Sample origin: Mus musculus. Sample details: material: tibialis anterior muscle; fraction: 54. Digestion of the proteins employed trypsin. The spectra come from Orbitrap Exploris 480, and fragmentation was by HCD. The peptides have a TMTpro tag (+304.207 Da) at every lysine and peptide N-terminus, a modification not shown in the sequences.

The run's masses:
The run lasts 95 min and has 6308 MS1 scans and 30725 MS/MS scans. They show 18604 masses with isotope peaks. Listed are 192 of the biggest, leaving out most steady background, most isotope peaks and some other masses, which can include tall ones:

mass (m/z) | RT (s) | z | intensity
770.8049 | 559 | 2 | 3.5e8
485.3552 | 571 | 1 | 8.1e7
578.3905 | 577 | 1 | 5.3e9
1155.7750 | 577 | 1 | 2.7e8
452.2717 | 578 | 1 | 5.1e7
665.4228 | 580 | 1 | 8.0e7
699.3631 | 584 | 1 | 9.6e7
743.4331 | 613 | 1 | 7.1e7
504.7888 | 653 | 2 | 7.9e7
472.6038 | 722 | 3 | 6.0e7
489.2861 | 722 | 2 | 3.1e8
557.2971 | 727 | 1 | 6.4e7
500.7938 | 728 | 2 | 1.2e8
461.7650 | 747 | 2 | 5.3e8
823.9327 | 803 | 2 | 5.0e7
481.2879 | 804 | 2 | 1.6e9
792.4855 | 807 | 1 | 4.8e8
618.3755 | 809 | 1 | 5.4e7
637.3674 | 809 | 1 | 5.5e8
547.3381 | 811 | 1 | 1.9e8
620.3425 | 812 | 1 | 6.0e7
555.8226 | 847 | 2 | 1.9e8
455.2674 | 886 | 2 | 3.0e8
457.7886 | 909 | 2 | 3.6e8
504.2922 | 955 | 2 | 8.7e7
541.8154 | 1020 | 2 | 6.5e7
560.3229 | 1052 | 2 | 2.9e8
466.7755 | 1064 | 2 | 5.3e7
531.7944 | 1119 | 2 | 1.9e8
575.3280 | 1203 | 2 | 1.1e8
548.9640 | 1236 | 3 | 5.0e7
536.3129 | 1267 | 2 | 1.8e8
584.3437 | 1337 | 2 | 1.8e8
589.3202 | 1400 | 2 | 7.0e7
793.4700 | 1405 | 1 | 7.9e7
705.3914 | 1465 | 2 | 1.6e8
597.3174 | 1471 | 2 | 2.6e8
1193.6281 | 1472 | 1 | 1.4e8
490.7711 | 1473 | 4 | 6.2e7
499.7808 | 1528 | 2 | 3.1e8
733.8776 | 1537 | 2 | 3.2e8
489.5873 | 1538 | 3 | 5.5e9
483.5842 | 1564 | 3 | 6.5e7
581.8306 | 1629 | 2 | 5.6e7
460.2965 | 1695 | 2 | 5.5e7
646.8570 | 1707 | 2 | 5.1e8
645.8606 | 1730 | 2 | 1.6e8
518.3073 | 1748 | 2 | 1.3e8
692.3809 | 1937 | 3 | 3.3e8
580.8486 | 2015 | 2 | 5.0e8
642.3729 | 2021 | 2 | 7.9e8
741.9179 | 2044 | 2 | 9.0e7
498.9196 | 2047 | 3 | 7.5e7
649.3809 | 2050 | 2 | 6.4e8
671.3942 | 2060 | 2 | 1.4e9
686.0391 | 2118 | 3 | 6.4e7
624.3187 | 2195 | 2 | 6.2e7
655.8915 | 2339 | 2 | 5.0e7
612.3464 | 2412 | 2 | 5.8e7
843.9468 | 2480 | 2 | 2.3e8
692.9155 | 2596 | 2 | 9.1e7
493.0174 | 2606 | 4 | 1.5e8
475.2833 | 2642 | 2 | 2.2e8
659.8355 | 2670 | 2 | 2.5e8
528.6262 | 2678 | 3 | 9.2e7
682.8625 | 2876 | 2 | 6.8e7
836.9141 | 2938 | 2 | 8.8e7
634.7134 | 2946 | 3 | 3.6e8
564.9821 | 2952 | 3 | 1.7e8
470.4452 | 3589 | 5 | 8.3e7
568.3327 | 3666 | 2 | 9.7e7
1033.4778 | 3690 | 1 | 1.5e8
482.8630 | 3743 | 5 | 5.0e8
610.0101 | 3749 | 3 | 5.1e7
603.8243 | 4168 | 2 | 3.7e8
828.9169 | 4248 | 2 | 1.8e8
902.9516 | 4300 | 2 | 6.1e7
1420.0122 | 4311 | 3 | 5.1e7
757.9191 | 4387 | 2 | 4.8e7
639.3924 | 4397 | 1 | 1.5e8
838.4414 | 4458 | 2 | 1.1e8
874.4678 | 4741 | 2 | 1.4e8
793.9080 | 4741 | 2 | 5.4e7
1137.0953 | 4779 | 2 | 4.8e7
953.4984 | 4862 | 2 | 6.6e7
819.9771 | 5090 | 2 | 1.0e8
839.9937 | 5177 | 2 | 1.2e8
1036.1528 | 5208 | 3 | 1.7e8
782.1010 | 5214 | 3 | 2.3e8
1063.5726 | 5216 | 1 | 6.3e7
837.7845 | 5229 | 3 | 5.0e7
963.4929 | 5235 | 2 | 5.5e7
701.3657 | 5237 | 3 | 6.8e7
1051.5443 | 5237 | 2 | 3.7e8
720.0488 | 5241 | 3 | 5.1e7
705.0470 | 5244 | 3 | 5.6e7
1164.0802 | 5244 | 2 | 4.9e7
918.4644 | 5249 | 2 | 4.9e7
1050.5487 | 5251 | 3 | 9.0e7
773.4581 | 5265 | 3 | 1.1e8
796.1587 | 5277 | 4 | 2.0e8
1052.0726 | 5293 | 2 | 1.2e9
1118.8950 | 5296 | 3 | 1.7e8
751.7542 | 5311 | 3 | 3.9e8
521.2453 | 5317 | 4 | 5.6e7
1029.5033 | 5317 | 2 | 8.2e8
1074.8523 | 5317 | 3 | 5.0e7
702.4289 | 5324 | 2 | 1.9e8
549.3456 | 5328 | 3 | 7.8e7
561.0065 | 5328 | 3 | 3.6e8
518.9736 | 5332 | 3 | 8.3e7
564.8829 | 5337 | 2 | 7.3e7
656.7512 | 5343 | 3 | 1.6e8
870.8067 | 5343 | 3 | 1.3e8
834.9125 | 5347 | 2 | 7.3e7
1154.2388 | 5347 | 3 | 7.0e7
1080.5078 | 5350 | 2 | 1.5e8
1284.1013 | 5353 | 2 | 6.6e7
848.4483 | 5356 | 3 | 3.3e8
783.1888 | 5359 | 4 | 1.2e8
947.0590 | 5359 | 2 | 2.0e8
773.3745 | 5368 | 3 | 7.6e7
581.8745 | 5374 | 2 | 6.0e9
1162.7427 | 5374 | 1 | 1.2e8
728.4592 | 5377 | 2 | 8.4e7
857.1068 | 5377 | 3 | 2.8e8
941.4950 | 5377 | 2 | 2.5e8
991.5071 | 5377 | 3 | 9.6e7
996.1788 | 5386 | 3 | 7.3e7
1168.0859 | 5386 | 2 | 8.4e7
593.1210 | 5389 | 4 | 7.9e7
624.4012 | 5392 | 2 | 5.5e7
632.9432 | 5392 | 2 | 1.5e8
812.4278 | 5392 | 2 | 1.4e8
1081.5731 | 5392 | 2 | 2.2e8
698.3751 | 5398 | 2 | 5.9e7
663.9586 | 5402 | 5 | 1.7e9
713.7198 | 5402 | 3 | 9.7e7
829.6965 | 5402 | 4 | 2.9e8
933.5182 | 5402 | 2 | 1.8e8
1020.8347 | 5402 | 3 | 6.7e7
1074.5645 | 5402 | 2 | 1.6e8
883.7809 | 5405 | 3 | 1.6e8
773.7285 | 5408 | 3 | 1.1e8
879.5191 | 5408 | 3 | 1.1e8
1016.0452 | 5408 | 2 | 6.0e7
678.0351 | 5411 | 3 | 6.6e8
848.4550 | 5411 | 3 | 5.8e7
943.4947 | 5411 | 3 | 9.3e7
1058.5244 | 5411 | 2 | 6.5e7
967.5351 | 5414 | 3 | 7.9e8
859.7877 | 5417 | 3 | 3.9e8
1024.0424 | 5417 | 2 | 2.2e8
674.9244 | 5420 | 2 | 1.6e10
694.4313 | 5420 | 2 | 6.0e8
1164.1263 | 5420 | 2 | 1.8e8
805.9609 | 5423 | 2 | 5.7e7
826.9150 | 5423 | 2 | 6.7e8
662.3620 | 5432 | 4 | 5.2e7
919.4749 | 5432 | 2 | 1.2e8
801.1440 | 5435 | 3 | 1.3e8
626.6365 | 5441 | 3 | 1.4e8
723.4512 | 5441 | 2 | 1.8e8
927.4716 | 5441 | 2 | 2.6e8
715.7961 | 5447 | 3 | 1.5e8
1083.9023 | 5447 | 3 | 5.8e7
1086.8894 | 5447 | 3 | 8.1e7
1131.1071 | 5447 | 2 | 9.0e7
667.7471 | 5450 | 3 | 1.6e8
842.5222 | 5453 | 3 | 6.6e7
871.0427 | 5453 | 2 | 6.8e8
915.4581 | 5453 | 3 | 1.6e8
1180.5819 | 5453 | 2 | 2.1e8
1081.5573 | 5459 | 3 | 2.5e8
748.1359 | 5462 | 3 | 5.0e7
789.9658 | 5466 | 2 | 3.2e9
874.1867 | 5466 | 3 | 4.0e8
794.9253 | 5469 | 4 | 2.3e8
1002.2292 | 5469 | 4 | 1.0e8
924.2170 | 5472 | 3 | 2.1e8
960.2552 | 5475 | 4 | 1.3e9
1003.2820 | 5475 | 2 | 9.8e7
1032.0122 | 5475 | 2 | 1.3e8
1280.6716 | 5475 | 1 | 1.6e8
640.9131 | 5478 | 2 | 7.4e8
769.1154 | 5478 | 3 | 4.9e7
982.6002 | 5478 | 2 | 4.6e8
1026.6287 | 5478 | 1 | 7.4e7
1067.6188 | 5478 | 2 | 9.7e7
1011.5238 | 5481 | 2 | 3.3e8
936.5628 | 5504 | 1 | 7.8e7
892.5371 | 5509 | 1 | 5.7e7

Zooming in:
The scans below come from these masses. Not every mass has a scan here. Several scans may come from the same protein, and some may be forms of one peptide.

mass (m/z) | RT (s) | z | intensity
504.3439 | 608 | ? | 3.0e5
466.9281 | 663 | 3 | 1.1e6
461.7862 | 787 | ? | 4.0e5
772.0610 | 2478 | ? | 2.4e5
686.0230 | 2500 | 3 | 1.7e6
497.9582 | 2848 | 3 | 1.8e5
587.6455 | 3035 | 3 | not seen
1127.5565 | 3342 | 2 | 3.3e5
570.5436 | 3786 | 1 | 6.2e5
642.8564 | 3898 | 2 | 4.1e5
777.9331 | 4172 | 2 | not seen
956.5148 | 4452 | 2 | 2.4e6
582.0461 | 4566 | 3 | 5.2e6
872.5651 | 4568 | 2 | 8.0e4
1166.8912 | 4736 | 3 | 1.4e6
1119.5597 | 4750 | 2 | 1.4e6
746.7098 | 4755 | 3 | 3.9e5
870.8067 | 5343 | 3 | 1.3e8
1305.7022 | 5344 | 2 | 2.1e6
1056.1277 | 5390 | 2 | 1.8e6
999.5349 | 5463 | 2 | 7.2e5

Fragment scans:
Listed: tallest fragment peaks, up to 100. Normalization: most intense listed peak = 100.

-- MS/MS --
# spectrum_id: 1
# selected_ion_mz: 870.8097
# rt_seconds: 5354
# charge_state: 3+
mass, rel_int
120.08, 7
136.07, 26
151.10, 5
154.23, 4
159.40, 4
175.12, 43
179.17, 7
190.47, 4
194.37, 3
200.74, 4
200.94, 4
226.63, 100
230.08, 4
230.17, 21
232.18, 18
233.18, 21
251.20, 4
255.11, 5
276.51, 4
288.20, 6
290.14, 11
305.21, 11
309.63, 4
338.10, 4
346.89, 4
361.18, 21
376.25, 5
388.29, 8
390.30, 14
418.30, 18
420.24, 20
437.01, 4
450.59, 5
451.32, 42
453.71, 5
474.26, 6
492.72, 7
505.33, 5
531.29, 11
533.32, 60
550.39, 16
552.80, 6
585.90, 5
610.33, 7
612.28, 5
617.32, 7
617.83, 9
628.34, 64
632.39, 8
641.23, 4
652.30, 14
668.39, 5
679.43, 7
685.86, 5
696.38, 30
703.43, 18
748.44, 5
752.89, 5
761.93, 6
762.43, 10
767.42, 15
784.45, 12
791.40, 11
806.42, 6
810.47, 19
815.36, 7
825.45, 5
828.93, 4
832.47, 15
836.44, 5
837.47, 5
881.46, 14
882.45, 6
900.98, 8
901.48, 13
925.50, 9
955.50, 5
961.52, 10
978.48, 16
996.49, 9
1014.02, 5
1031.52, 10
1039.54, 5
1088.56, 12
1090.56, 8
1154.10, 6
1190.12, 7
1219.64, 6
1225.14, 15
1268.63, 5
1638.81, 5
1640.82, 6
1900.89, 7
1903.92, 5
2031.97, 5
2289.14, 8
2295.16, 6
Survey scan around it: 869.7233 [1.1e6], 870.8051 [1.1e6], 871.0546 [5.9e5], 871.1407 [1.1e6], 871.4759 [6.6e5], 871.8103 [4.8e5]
Likeliest peptide: IDVAEEEKYDMEVK (prob. 0.99)
Source protein: Troponin I, fast skeletal muscle (Tnni2, P13412)
Peak assignments: y1 = 451.32, y2 = 550.39, y3 = 679.43, y4 = 810.47, y5 = 925.50, y6 = 1088.56, y8 2+ = 825.45, y12 2+ = 1039.54, b1 = 418.30, b2 = 533.32, b3 = 632.39, b4 = 703.43, b5 = 832.47, b6 = 961.52, b7 = 1090.56, b8 2+ = 761.93, b10 2+ = 900.98, y9-NH3 2+ = 881.46, a1 = 390.30, a2 = 505.33, immonium Y = 136.07, whole tag = 305.21, b8 2+ iso1 = 762.43, b10 2+ iso1 = 901.48

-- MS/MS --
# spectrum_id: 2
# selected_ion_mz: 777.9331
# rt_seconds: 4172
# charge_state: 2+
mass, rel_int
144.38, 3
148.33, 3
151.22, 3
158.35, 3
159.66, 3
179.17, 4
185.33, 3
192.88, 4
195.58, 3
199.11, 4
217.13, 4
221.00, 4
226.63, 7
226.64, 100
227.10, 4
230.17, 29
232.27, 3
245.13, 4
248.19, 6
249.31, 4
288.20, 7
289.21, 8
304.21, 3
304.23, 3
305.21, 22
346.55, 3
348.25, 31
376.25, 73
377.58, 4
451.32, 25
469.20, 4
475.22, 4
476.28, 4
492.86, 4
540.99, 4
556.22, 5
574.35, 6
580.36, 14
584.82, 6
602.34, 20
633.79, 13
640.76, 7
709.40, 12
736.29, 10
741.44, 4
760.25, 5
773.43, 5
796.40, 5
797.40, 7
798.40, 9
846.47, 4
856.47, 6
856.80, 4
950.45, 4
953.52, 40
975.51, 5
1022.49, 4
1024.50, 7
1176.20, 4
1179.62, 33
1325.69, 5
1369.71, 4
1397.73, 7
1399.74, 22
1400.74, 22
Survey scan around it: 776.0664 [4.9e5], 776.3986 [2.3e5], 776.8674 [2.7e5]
Likeliest peptide: APEPFEEK (prob. 0.99)
Source protein: Large ribosomal subunit protein uL2m (Mrpl2, Q9D773)
Peak assignments: y1 = 451.32, y2 = 580.36, y3 = 709.40, y4 = 856.47, y5 = 953.52, y7 = 1179.62, b1 = 376.25, b3 = 602.34, b5 = 846.47, b6 = 975.51, a1 = 348.25, a3 = 574.35, whole tag = 305.21

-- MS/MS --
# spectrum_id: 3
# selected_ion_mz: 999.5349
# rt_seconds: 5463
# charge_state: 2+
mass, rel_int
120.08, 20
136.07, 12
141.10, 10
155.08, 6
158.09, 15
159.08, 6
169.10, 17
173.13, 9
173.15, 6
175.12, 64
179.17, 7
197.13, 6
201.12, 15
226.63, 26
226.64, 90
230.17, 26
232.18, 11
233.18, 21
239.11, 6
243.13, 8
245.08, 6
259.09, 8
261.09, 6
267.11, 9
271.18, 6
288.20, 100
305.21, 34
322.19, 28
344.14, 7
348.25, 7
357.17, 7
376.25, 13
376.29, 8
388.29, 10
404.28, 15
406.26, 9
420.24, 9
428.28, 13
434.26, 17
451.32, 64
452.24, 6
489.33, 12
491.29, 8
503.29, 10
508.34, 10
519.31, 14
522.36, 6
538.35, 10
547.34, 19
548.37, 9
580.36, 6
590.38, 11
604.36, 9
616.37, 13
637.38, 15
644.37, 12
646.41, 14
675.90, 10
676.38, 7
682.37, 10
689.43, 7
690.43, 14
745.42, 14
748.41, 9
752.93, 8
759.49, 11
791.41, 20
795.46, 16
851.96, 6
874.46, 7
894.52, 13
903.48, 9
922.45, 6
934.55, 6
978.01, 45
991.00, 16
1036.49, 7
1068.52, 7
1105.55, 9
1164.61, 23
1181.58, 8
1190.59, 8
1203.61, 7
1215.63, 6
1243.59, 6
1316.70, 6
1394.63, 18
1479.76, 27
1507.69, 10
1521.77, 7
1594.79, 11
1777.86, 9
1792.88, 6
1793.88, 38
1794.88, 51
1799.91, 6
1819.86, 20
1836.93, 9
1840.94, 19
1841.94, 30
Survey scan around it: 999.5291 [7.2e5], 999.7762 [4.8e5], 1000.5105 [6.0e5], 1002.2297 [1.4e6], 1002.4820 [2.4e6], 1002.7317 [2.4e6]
Likeliest peptide: VDYLVTEEEINLTR (prob. 0.98)
Source protein: Synaptojanin-2-binding protein (Synj2bp, Q9D6K5)
Peak assignments: y1 = 175.12, y4 = 503.29, y5 = 616.37, y6 = 745.42, y7 = 874.46, y10 = 1203.61, y11 = 1316.70, y12 = 1479.76, y13 = 1594.79, b1 = 404.28, b2 = 519.31, b3 = 682.37, b4 = 795.46, b5 = 894.52, y1-NH3 = 158.09, a1 = 376.29, immonium Y = 136.07, whole tag = 305.21

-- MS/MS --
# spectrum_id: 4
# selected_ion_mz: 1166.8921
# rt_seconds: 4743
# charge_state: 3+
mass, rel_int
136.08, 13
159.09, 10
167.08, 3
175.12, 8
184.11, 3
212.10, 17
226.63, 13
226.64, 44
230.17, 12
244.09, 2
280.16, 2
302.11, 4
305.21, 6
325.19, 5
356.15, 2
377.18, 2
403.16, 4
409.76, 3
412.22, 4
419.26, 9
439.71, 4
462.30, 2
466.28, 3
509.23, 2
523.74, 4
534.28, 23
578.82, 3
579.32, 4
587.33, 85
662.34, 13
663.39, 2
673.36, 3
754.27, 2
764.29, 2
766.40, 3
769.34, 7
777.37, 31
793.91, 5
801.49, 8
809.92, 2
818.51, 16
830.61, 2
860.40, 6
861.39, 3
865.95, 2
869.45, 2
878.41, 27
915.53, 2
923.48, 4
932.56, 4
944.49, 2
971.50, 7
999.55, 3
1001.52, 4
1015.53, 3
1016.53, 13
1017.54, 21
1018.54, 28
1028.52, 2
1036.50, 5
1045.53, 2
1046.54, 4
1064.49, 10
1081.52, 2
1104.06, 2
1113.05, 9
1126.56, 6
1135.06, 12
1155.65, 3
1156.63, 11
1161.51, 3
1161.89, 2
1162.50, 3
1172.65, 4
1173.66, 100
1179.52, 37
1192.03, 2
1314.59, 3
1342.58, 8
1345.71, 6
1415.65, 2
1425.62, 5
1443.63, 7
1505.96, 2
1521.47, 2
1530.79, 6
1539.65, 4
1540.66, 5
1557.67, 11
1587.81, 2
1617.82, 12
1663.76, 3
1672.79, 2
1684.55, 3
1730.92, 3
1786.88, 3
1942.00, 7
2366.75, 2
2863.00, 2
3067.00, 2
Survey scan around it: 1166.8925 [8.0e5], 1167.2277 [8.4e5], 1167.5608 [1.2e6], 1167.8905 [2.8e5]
Likeliest peptide: NDQDTWDYTNPNLSGQGDPGSNPNKR (prob. 0.99)
Source protein: Heterogeneous nuclear ribonucleoprotein L (Hnrnpl, Q8R081)
Peak assignments: y1 = 175.12, y4 = 818.51, y4 2+ = 409.76, y5 = 932.56, y8 = 1173.66, y8 2+ = 587.33, y10 = 1345.71, y10 2+ = 673.36, y12 = 1530.79, y13 = 1617.82, y14 = 1730.92, y14 2+ = 865.95, y16 = 1942.00, y16 2+ = 971.50, y17 2+ = 1028.52, b1 = 419.26, b2 = 534.28, b3 = 662.34, b4 = 777.37, b5 = 878.41, b6 = 1064.49, b7 = 1179.52, b8 = 1342.58, b9 = 1443.63, b10 = 1557.67, y4-NH3 = 801.49, y5-NH3 = 915.53, y8-H2O = 1155.65, y8-NH3 = 1156.63, y8-NH3 2+ = 578.82, b5-H2O = 860.40, b5-NH3 = 861.39, b7-H2O = 1161.51, b7-NH3 = 1162.50, b9-H2O = 1425.62, b10-H2O = 1539.65, a6 = 1036.50, a8 = 1314.59, a9 = 1415.65, internal-NP-CO = 184.11, internal-NP = 212.10, internal-DQ = 244.09, internal-WD = 302.11, internal-PNL = 325.19, internal-PGSN = 356.15, internal-DTW = 403.16, internal-PNLS = 412.22, immonium Y = 136.08, immonium W = 159.09, whole tag = 305.21, y8-NH3 2+ iso1 = 579.32, b10-H2O iso1 = 1540.66

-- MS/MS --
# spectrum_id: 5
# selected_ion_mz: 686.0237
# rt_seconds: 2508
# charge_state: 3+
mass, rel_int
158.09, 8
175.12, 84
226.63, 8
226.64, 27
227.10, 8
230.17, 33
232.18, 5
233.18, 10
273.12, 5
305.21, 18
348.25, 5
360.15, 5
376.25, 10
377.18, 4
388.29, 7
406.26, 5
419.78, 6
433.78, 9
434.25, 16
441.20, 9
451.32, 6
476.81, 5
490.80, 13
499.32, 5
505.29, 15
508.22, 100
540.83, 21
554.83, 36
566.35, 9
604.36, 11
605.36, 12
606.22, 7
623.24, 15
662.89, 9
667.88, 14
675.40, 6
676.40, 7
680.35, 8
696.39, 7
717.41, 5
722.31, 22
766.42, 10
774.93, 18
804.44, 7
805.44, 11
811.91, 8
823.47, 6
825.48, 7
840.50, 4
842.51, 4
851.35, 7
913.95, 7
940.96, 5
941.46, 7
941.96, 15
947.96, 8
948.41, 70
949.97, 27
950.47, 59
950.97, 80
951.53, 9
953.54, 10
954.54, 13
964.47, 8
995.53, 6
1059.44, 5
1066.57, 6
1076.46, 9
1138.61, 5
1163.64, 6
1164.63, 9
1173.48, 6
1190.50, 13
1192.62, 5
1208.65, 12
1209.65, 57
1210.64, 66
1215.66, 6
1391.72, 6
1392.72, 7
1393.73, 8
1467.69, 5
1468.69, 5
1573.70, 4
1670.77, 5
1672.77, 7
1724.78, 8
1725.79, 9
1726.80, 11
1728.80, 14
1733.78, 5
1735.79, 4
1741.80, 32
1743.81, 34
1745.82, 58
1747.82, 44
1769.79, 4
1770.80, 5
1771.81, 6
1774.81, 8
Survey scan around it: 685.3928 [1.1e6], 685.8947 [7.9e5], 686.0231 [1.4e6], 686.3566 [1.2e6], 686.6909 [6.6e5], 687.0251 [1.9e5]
Likeliest peptide: EKNQPEVDMSDR (prob. 0.99)
Source protein: Ras suppressor protein 1 (Rsu1, Q01730)
Peak assignments: y1 = 175.12, y3 = 377.18, y4 = 508.22, y5 = 623.24, y6 = 722.31, y7 = 851.35, y8 = 948.41, y9 = 1076.46, y10 = 1190.50, y11 2+ = 811.91, b1 = 434.25, b2 2+ = 433.78, b3 2+ = 490.80, b4 2+ = 554.83, b6 2+ = 667.88, b7 2+ = 717.41, b8 2+ = 774.93, y1-NH3 = 158.09, y2-NH3 = 273.12, y3-NH3 = 360.15, y5-NH3 = 606.22, y9-NH3 = 1059.44, y10-NH3 = 1173.48, a1 = 406.26, precursor-NH3 3+ = 680.35, internal-PEVD = 441.20, internal-KNQ = 675.40, whole tag = 305.21

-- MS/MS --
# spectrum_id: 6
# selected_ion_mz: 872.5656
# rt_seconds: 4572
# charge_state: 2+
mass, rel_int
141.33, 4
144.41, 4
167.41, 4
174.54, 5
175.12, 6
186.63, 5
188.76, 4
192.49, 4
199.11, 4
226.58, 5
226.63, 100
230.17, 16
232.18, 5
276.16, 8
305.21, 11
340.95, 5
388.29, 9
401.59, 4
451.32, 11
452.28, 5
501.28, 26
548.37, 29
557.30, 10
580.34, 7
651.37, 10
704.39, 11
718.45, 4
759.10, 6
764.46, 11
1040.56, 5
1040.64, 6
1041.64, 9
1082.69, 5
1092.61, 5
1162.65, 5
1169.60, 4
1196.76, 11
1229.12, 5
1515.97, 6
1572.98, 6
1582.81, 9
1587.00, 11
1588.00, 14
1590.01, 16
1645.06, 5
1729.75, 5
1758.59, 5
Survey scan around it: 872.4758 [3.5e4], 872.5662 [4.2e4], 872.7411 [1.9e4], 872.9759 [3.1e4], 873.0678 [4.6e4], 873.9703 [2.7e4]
Likeliest peptide: FQALKPK (prob. 0.99)
Source protein: EH domain-containing protein 1 (Ehd1, Q9WVK4)
Peak assignments: y1 = 451.32, y2 = 548.37, b1 = 452.28, b2 = 580.34, b3 = 651.37, b4 = 764.46, b5 = 1196.76, whole tag = 305.21

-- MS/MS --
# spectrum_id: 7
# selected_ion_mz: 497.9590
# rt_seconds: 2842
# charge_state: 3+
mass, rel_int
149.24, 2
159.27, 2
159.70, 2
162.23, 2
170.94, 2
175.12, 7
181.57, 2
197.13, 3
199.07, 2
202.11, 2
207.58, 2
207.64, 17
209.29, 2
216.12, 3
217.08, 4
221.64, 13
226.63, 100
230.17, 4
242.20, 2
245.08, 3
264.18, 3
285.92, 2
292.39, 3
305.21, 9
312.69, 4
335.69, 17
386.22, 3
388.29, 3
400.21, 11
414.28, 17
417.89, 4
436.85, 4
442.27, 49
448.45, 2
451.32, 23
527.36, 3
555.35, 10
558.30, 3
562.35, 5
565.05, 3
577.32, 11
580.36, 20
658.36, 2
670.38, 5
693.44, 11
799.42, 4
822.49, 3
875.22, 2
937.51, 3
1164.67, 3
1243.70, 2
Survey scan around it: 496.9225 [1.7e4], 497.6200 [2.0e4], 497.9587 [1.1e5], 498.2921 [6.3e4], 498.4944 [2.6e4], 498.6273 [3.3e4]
Likeliest peptide: HLDEEIK (prob. 0.60); HLDEIEK (prob. 0.40)
The peaks leave doubt about the order of one residue pair.
Source protein: Suppression of tumorigenicity 18 protein (St18, Q80TY4), if the peptide is right
Peak assignments (best match): y1 = 451.32, y3 = 693.44, y4 = 822.49, y5 = 937.51, b1 = 442.27, b1 2+ = 221.64, b2 = 555.35, b3 = 670.38, b3 2+ = 335.69, b4 = 799.42, b4 2+ = 400.21, a1 = 414.28, a2 = 527.36, internal-DE-CO = 217.08, internal-DE = 245.08, whole tag = 305.21

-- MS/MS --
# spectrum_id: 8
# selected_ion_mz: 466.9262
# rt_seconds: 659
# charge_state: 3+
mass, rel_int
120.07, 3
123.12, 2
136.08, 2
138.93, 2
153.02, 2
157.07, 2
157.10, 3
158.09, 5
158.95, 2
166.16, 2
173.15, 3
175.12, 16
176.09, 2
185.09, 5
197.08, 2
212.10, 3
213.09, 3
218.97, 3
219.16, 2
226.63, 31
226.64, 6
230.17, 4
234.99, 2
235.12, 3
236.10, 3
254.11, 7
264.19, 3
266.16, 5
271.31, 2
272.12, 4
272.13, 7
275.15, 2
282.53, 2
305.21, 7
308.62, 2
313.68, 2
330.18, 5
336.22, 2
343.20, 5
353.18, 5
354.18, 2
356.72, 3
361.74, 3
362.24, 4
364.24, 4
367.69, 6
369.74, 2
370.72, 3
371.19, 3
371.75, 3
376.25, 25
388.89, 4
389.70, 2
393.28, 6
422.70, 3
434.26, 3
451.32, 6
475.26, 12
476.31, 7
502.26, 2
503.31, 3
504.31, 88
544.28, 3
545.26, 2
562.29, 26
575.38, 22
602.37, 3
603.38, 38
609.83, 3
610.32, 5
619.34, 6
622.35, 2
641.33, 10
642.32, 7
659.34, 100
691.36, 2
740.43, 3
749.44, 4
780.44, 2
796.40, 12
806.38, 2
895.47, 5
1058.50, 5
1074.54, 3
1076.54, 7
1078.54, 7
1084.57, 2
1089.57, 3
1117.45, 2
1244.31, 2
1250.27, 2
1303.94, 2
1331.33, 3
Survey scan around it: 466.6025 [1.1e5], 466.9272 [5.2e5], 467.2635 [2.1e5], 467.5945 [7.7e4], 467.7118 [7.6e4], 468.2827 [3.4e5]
Likeliest peptide: AQVHPSSVNR (prob. 0.90)
Source protein: ATP-dependent RNA helicase DHX29 (Dhx29, Q6PGC1)
Peak assignments: y1 = 175.12, y4 = 475.26, y5 = 562.29, y6 = 659.34, y6 2+ = 330.18, y7 = 796.40, y8 = 895.47, b1 = 376.25, b2 = 504.31, b3 = 603.38, b4 = 740.43, b4 2+ = 370.72, y1-NH3 = 158.09, y2-NH3 = 272.13, y5-H2O = 544.28, y5-NH3 = 545.26, y6-H2O = 641.33, y6-NH3 = 642.32, y7-H2O 2+ = 389.70, a2 = 476.31, a3 = 575.38, internal-PS-CO = 157.10, internal-PS = 185.09, internal-HP = 235.12, internal-PSS-H2O = 254.11, internal-PSS = 272.12, internal-PSSV = 371.19, whole tag = 305.21

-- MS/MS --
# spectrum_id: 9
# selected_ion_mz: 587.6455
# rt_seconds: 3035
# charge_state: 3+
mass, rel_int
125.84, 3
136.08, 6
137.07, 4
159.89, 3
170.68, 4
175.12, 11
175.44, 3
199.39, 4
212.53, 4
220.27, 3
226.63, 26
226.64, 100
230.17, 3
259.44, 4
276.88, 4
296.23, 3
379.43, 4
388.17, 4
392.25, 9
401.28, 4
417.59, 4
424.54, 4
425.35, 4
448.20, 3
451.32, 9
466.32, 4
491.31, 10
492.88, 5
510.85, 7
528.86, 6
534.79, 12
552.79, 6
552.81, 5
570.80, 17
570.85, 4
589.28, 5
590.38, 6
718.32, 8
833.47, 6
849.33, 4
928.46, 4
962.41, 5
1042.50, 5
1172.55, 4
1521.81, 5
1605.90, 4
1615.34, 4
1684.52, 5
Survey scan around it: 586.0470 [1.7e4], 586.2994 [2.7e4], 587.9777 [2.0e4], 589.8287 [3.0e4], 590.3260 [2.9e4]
Likeliest peptide: SVVEGGPLEHNYR (prob. 0.99)
Source protein: Carbonic anhydrase 5B, mitochondrial (Ca5b, Q9QZA0)
Peak assignments: y1 = 175.12, y4 = 589.28, y5 = 718.32, y7 = 928.46, y9 = 1042.50, b1 = 392.25, b2 = 491.31, b3 = 590.38, b6 = 833.47, immonium Y = 136.08

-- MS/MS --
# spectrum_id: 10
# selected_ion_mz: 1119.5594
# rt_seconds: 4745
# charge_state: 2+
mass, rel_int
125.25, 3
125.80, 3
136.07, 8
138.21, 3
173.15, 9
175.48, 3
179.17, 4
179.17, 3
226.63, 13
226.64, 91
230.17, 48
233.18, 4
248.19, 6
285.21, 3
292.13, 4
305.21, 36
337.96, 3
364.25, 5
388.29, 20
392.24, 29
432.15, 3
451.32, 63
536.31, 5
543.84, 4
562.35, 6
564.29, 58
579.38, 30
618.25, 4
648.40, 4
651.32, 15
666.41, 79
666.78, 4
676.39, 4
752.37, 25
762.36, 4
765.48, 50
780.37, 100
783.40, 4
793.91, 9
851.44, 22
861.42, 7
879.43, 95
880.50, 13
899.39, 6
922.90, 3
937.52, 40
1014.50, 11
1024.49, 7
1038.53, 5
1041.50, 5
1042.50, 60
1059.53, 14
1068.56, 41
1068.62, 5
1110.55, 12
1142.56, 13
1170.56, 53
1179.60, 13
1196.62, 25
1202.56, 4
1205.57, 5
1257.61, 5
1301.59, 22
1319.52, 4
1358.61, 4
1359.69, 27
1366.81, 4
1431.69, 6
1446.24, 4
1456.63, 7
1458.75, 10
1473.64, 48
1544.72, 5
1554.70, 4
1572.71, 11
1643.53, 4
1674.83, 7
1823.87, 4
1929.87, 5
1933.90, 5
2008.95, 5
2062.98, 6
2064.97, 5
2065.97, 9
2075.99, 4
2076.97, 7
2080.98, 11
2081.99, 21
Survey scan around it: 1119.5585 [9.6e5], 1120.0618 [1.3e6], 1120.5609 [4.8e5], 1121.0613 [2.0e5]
Likeliest peptide: SGDSEVYQMGDVSQK (prob. 0.99)
Source protein: Single-stranded DNA-binding protein, mitochondrial (Ssbp1, Q9CYR0)
Peak assignments: y1 = 451.32, y2 = 579.38, y3 = 666.41, y4 = 765.48, y5 = 880.50, y6 = 937.52, y7 = 1068.56, y8 = 1196.62, y9 = 1359.69, y10 = 1458.75, y12 = 1674.83, b1 = 392.24, b3 = 564.29, b4 = 651.32, b5 = 780.37, b6 = 879.43, b7 = 1042.50, b8 = 1170.56, b9 = 1301.59, b10 = 1358.61, b11 = 1473.64, b12 = 1572.71, y2-NH3 = 562.35, y3-H2O = 648.40, y8-NH3 = 1179.60, b5-H2O = 762.36, b6-H2O = 861.42, b7-H2O = 1024.49, b11-NH3 = 1456.63, b12-H2O = 1554.70, a1 = 364.25, a5 = 752.37, a6 = 851.44, a7 = 1014.50, a8 = 1142.56, a12 = 1544.72, precursor-H2O 2+ = 1110.55, internal-YQ = 292.13, internal-QMGD = 432.15, immonium Y = 136.07, whole tag = 305.21

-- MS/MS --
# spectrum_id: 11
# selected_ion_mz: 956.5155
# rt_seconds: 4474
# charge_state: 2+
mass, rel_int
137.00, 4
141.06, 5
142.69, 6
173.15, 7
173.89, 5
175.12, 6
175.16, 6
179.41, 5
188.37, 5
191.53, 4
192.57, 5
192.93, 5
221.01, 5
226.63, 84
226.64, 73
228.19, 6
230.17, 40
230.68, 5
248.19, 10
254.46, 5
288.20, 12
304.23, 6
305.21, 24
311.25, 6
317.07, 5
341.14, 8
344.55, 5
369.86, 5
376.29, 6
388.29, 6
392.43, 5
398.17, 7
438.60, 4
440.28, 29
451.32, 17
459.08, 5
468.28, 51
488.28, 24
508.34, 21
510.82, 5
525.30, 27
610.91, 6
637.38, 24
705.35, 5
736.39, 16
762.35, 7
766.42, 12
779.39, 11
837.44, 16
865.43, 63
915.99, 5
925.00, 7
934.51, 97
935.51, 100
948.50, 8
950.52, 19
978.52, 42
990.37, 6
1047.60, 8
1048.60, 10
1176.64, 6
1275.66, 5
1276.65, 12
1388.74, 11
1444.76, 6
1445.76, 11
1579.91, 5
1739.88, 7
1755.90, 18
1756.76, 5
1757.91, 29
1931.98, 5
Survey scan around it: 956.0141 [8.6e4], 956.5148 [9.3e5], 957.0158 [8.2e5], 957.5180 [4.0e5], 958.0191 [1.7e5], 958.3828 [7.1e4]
Likeliest peptide: YGPNELPAEEGK (prob. 0.99)
Source protein: Sarcoplasmic/endoplasmic reticulum calcium ATPase 1 (Atp2a1, Q8R429)
Peak assignments: y1 = 451.32, y2 = 508.34, y3 = 637.38, y4 = 766.42, y6 = 934.51, y7 = 1047.60, y8 = 1176.64, y11 = 1444.76, b1 = 468.28, b2 = 525.30, b4 = 736.39, b5 = 865.43, b6 = 978.52, b9 = 1275.66, a1 = 440.28, a5 = 837.44, a6 = 950.52, internal-PNE = 341.14, internal-GPNE = 398.17, whole tag = 305.21, y6 iso1 = 935.51, y7 iso1 = 1048.60, y11 iso1 = 1445.76

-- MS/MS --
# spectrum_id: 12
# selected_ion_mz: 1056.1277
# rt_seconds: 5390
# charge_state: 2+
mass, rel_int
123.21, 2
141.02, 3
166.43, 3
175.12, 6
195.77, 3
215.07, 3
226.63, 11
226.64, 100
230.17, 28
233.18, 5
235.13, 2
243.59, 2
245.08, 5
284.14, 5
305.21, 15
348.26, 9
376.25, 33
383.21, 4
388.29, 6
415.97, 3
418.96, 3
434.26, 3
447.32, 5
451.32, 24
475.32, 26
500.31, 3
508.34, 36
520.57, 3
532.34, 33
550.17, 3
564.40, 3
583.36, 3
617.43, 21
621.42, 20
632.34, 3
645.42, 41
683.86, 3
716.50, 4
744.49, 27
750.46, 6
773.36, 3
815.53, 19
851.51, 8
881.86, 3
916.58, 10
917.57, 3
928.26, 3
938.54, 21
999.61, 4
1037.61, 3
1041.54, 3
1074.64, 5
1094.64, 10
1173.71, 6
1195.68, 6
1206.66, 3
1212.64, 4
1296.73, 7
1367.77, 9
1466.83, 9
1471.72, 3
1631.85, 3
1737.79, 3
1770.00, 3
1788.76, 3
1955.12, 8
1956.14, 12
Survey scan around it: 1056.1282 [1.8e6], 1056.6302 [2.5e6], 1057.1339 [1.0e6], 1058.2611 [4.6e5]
Likeliest peptide: AVGIVATTGVSTEIGK (prob. 0.99)
Source protein: Sarcoplasmic/endoplasmic reticulum calcium ATPase 1 (Atp2a1, Q8R429)
Peak assignments: y1 = 451.32, y2 = 508.34, y3 = 621.42, y4 = 750.46, y5 = 851.51, y6 = 938.54, y7 = 1037.61, y8 = 1094.64, y9 = 1195.68, y10 = 1296.73, y11 = 1367.77, y12 = 1466.83, b1 = 376.25, b2 = 475.32, b3 = 532.34, b4 = 645.42, b5 = 744.49, b6 = 815.53, b7 = 916.58, b9 = 1074.64, b10 = 1173.71, b8-H2O = 999.61, a1 = 348.26, a2 = 447.32, a4 = 617.43, a5 = 716.50, whole tag = 305.21, b7 iso1 = 917.57

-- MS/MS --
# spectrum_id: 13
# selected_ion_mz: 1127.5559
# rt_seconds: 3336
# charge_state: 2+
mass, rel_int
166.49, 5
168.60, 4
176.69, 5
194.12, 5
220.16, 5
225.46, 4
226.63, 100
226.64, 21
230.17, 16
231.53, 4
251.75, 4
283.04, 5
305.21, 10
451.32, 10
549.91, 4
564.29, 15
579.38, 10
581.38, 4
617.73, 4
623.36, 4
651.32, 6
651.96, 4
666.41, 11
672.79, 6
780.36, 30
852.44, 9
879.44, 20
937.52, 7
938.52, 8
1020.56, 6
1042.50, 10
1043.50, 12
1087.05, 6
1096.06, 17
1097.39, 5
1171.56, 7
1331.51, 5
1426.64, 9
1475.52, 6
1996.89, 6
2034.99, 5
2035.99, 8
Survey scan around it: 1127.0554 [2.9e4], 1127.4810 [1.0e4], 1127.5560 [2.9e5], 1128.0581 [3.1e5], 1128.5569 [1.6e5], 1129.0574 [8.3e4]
Relative to scan 10, the neutral mass is about 15.99 Da heavier. Shared peaks include scan 10's b4, b5, b6, b7, y1, y2, y3 and y6.
Likeliest peptide: SGDSEVYQM(+15.99)GDVSQK (prob. 0.99)
Source protein: Single-stranded DNA-binding protein, mitochondrial (Ssbp1, Q9CYR0)
Peak assignments: y1 = 451.32, y2 = 579.38, y3 = 666.41, y6 = 937.52, b3 = 564.29, b4 = 651.32, b5 = 780.36, b6 = 879.44, b7 = 1042.50, y7-CH4SO = 1020.56, whole tag = 305.21, y6 iso1 = 938.52, b7 iso1 = 1043.50

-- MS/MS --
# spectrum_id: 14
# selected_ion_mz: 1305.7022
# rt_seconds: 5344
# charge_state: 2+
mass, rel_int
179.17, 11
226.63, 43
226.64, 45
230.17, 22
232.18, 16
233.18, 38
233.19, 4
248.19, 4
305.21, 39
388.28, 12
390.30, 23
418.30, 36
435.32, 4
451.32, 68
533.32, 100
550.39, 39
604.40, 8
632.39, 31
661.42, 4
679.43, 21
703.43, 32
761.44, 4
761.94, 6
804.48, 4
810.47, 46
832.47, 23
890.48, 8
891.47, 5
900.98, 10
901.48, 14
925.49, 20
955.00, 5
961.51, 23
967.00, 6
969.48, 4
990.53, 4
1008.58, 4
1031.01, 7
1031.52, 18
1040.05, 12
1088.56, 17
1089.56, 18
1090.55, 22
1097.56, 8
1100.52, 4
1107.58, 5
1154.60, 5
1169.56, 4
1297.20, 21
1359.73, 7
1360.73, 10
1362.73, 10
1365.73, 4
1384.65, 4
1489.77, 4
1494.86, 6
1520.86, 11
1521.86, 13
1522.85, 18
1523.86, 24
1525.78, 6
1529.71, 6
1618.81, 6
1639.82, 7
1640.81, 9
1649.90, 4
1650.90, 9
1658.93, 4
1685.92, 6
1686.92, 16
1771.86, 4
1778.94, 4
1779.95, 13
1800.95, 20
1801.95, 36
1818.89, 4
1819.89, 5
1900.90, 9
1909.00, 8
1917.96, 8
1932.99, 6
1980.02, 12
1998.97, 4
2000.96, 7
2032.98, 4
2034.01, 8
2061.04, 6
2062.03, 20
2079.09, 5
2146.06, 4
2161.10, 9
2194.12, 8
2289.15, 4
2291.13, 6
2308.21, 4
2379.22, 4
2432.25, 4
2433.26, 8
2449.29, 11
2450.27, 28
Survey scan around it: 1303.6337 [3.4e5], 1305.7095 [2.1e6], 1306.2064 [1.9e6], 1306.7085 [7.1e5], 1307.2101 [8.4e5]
The same neutral mass as scan 1, in a different charge state and at about the same time. Shared peaks include scan 1's b8 2+, b10 2+, y1, y2, y3, y4, y5 and y6.
Likeliest peptide: IDVAEEEKYDMEVK (prob. 0.99)
Source protein: Troponin I, fast skeletal muscle (Tnni2, P13412)
Peak assignments: y1 = 451.32, y2 = 550.39, y3 = 679.43, y4 = 810.47, y5 = 925.49, y6 = 1088.56, y7 = 1520.86, y8 = 1649.90, y9 = 1778.94, b1 = 418.30, b2 = 533.32, b3 = 632.39, b4 = 703.43, b5 = 832.47, b6 = 961.51, b7 = 1090.55, b8 = 1522.85, b8 2+ = 761.94, b9 = 1685.92, b10 = 1800.95, b10 2+ = 900.98, b12 = 2061.04, b12 2+ = 1031.01, y3-H2O = 661.42, a1 = 390.30, a3 = 604.40, a5 = 804.48, a8 = 1494.86, precursor-NH3 2+ = 1297.20, whole tag = 305.21, b10 2+ iso1 = 901.48, y6 iso1 = 1089.56, y7 iso1 = 1521.86, b8 iso1 = 1523.86, b10 iso1 = 1801.95

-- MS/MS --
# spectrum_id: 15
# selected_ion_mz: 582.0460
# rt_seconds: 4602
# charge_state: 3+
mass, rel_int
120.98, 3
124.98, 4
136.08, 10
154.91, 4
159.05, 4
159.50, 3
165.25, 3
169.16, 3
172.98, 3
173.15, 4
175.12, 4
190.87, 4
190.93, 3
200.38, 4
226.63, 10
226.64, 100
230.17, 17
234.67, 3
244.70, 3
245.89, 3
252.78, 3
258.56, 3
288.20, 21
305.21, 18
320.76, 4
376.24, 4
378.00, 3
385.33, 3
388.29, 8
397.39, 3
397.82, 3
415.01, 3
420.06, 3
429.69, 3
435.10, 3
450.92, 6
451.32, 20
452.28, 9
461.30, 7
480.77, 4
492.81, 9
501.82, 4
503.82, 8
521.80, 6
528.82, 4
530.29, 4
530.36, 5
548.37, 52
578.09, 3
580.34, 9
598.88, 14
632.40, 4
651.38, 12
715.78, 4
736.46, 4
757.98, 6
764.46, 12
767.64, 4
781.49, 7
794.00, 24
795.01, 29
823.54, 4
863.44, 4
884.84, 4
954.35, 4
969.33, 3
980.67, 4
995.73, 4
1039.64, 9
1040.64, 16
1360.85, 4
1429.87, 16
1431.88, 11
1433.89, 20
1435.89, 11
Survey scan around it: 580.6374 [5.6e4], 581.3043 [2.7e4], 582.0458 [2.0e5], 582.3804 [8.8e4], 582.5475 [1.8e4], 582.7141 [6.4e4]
The same neutral mass as scan 6, in a different charge state and at about the same time. Recurring here: scan 6's b1, b2, b3, b4, y1 and y2.
Likeliest peptide: FQALKPK (prob. 0.99)
Source protein: EH domain-containing protein 1 (Ehd1, Q9WVK4)
Peak assignments: y1 = 451.32, y2 = 548.37, y3 = 980.67, b1 = 452.28, b2 = 580.34, b3 = 651.38, b4 = 764.46, b5 2+ = 598.88, y2-H2O = 530.36, a4 = 736.46, whole tag = 305.21

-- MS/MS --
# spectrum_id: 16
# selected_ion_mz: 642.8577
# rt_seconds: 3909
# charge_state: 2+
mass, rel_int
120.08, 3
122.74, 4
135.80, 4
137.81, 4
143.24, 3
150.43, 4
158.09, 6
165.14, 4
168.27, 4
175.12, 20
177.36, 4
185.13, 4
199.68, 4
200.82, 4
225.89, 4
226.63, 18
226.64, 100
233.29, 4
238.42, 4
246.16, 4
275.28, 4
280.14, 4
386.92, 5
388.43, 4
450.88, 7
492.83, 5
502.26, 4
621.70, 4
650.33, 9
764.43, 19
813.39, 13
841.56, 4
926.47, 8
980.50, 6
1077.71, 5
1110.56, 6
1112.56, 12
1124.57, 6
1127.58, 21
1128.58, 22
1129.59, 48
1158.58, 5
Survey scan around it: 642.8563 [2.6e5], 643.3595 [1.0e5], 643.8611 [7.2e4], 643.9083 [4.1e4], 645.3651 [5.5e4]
Likeliest peptide: TDEYLLAR (prob. 0.95)
Source protein: Disabled homolog 2 (Dab2, P98078)
Peak assignments: y1 = 175.12, y2 = 246.16, y6 = 764.43, b3 = 650.33, b4 = 813.39, b5 = 926.47, y1-NH3 = 158.09

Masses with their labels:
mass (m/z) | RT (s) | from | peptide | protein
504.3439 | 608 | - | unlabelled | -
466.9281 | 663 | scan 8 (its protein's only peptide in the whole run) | AQVHPSSVNR | Dhx29 (rests on one peptide)
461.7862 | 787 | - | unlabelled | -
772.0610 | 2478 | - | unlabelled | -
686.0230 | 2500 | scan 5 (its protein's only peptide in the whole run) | EKNQPEVDMSDR | Rsu1 (rests on one peptide)
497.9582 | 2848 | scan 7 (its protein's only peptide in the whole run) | HLDEEIK (uncertain) | St18, if the peptide is right (rests on one peptide)
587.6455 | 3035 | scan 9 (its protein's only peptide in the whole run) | SVVEGGPLEHNYR | Ca5b (rests on one peptide)
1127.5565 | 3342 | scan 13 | SGDSEVYQM(+15.99)GDVSQK | Ssbp1
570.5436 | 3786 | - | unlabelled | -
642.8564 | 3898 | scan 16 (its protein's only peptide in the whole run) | TDEYLLAR | Dab2 (rests on one peptide)
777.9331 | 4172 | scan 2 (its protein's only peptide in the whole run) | APEPFEEK | Mrpl2 (rests on one peptide)
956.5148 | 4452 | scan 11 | YGPNELPAEEGK | Atp2a1
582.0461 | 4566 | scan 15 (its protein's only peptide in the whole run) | FQALKPK | Ehd1 (rests on one peptide)
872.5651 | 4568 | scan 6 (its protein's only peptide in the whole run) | FQALKPK | Ehd1 (rests on one peptide)
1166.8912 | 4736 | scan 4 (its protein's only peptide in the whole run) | NDQDTWDYTNPNLSGQGDPGSNPNKR | Hnrnpl (rests on one peptide)
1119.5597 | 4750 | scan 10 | SGDSEVYQMGDVSQK | Ssbp1
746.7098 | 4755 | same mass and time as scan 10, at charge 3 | SGDSEVYQMGDVSQK | Ssbp1
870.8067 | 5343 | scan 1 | IDVAEEEKYDMEVK | Tnni2
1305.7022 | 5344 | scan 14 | IDVAEEEKYDMEVK | Tnni2
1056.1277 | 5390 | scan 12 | AVGIVATTGVSTEIGK | Atp2a1
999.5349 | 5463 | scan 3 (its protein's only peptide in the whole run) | VDYLVTEEEINLTR | Synj2bp (rests on one peptide)

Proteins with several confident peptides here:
- Scans 11 and 12: 2 peptides of Sarcoplasmic/endoplasmic reticulum calcium ATPase 1 (Atp2a1, Q8R429). These scans cover residues 36-47 and 219-234 of its 994 residues.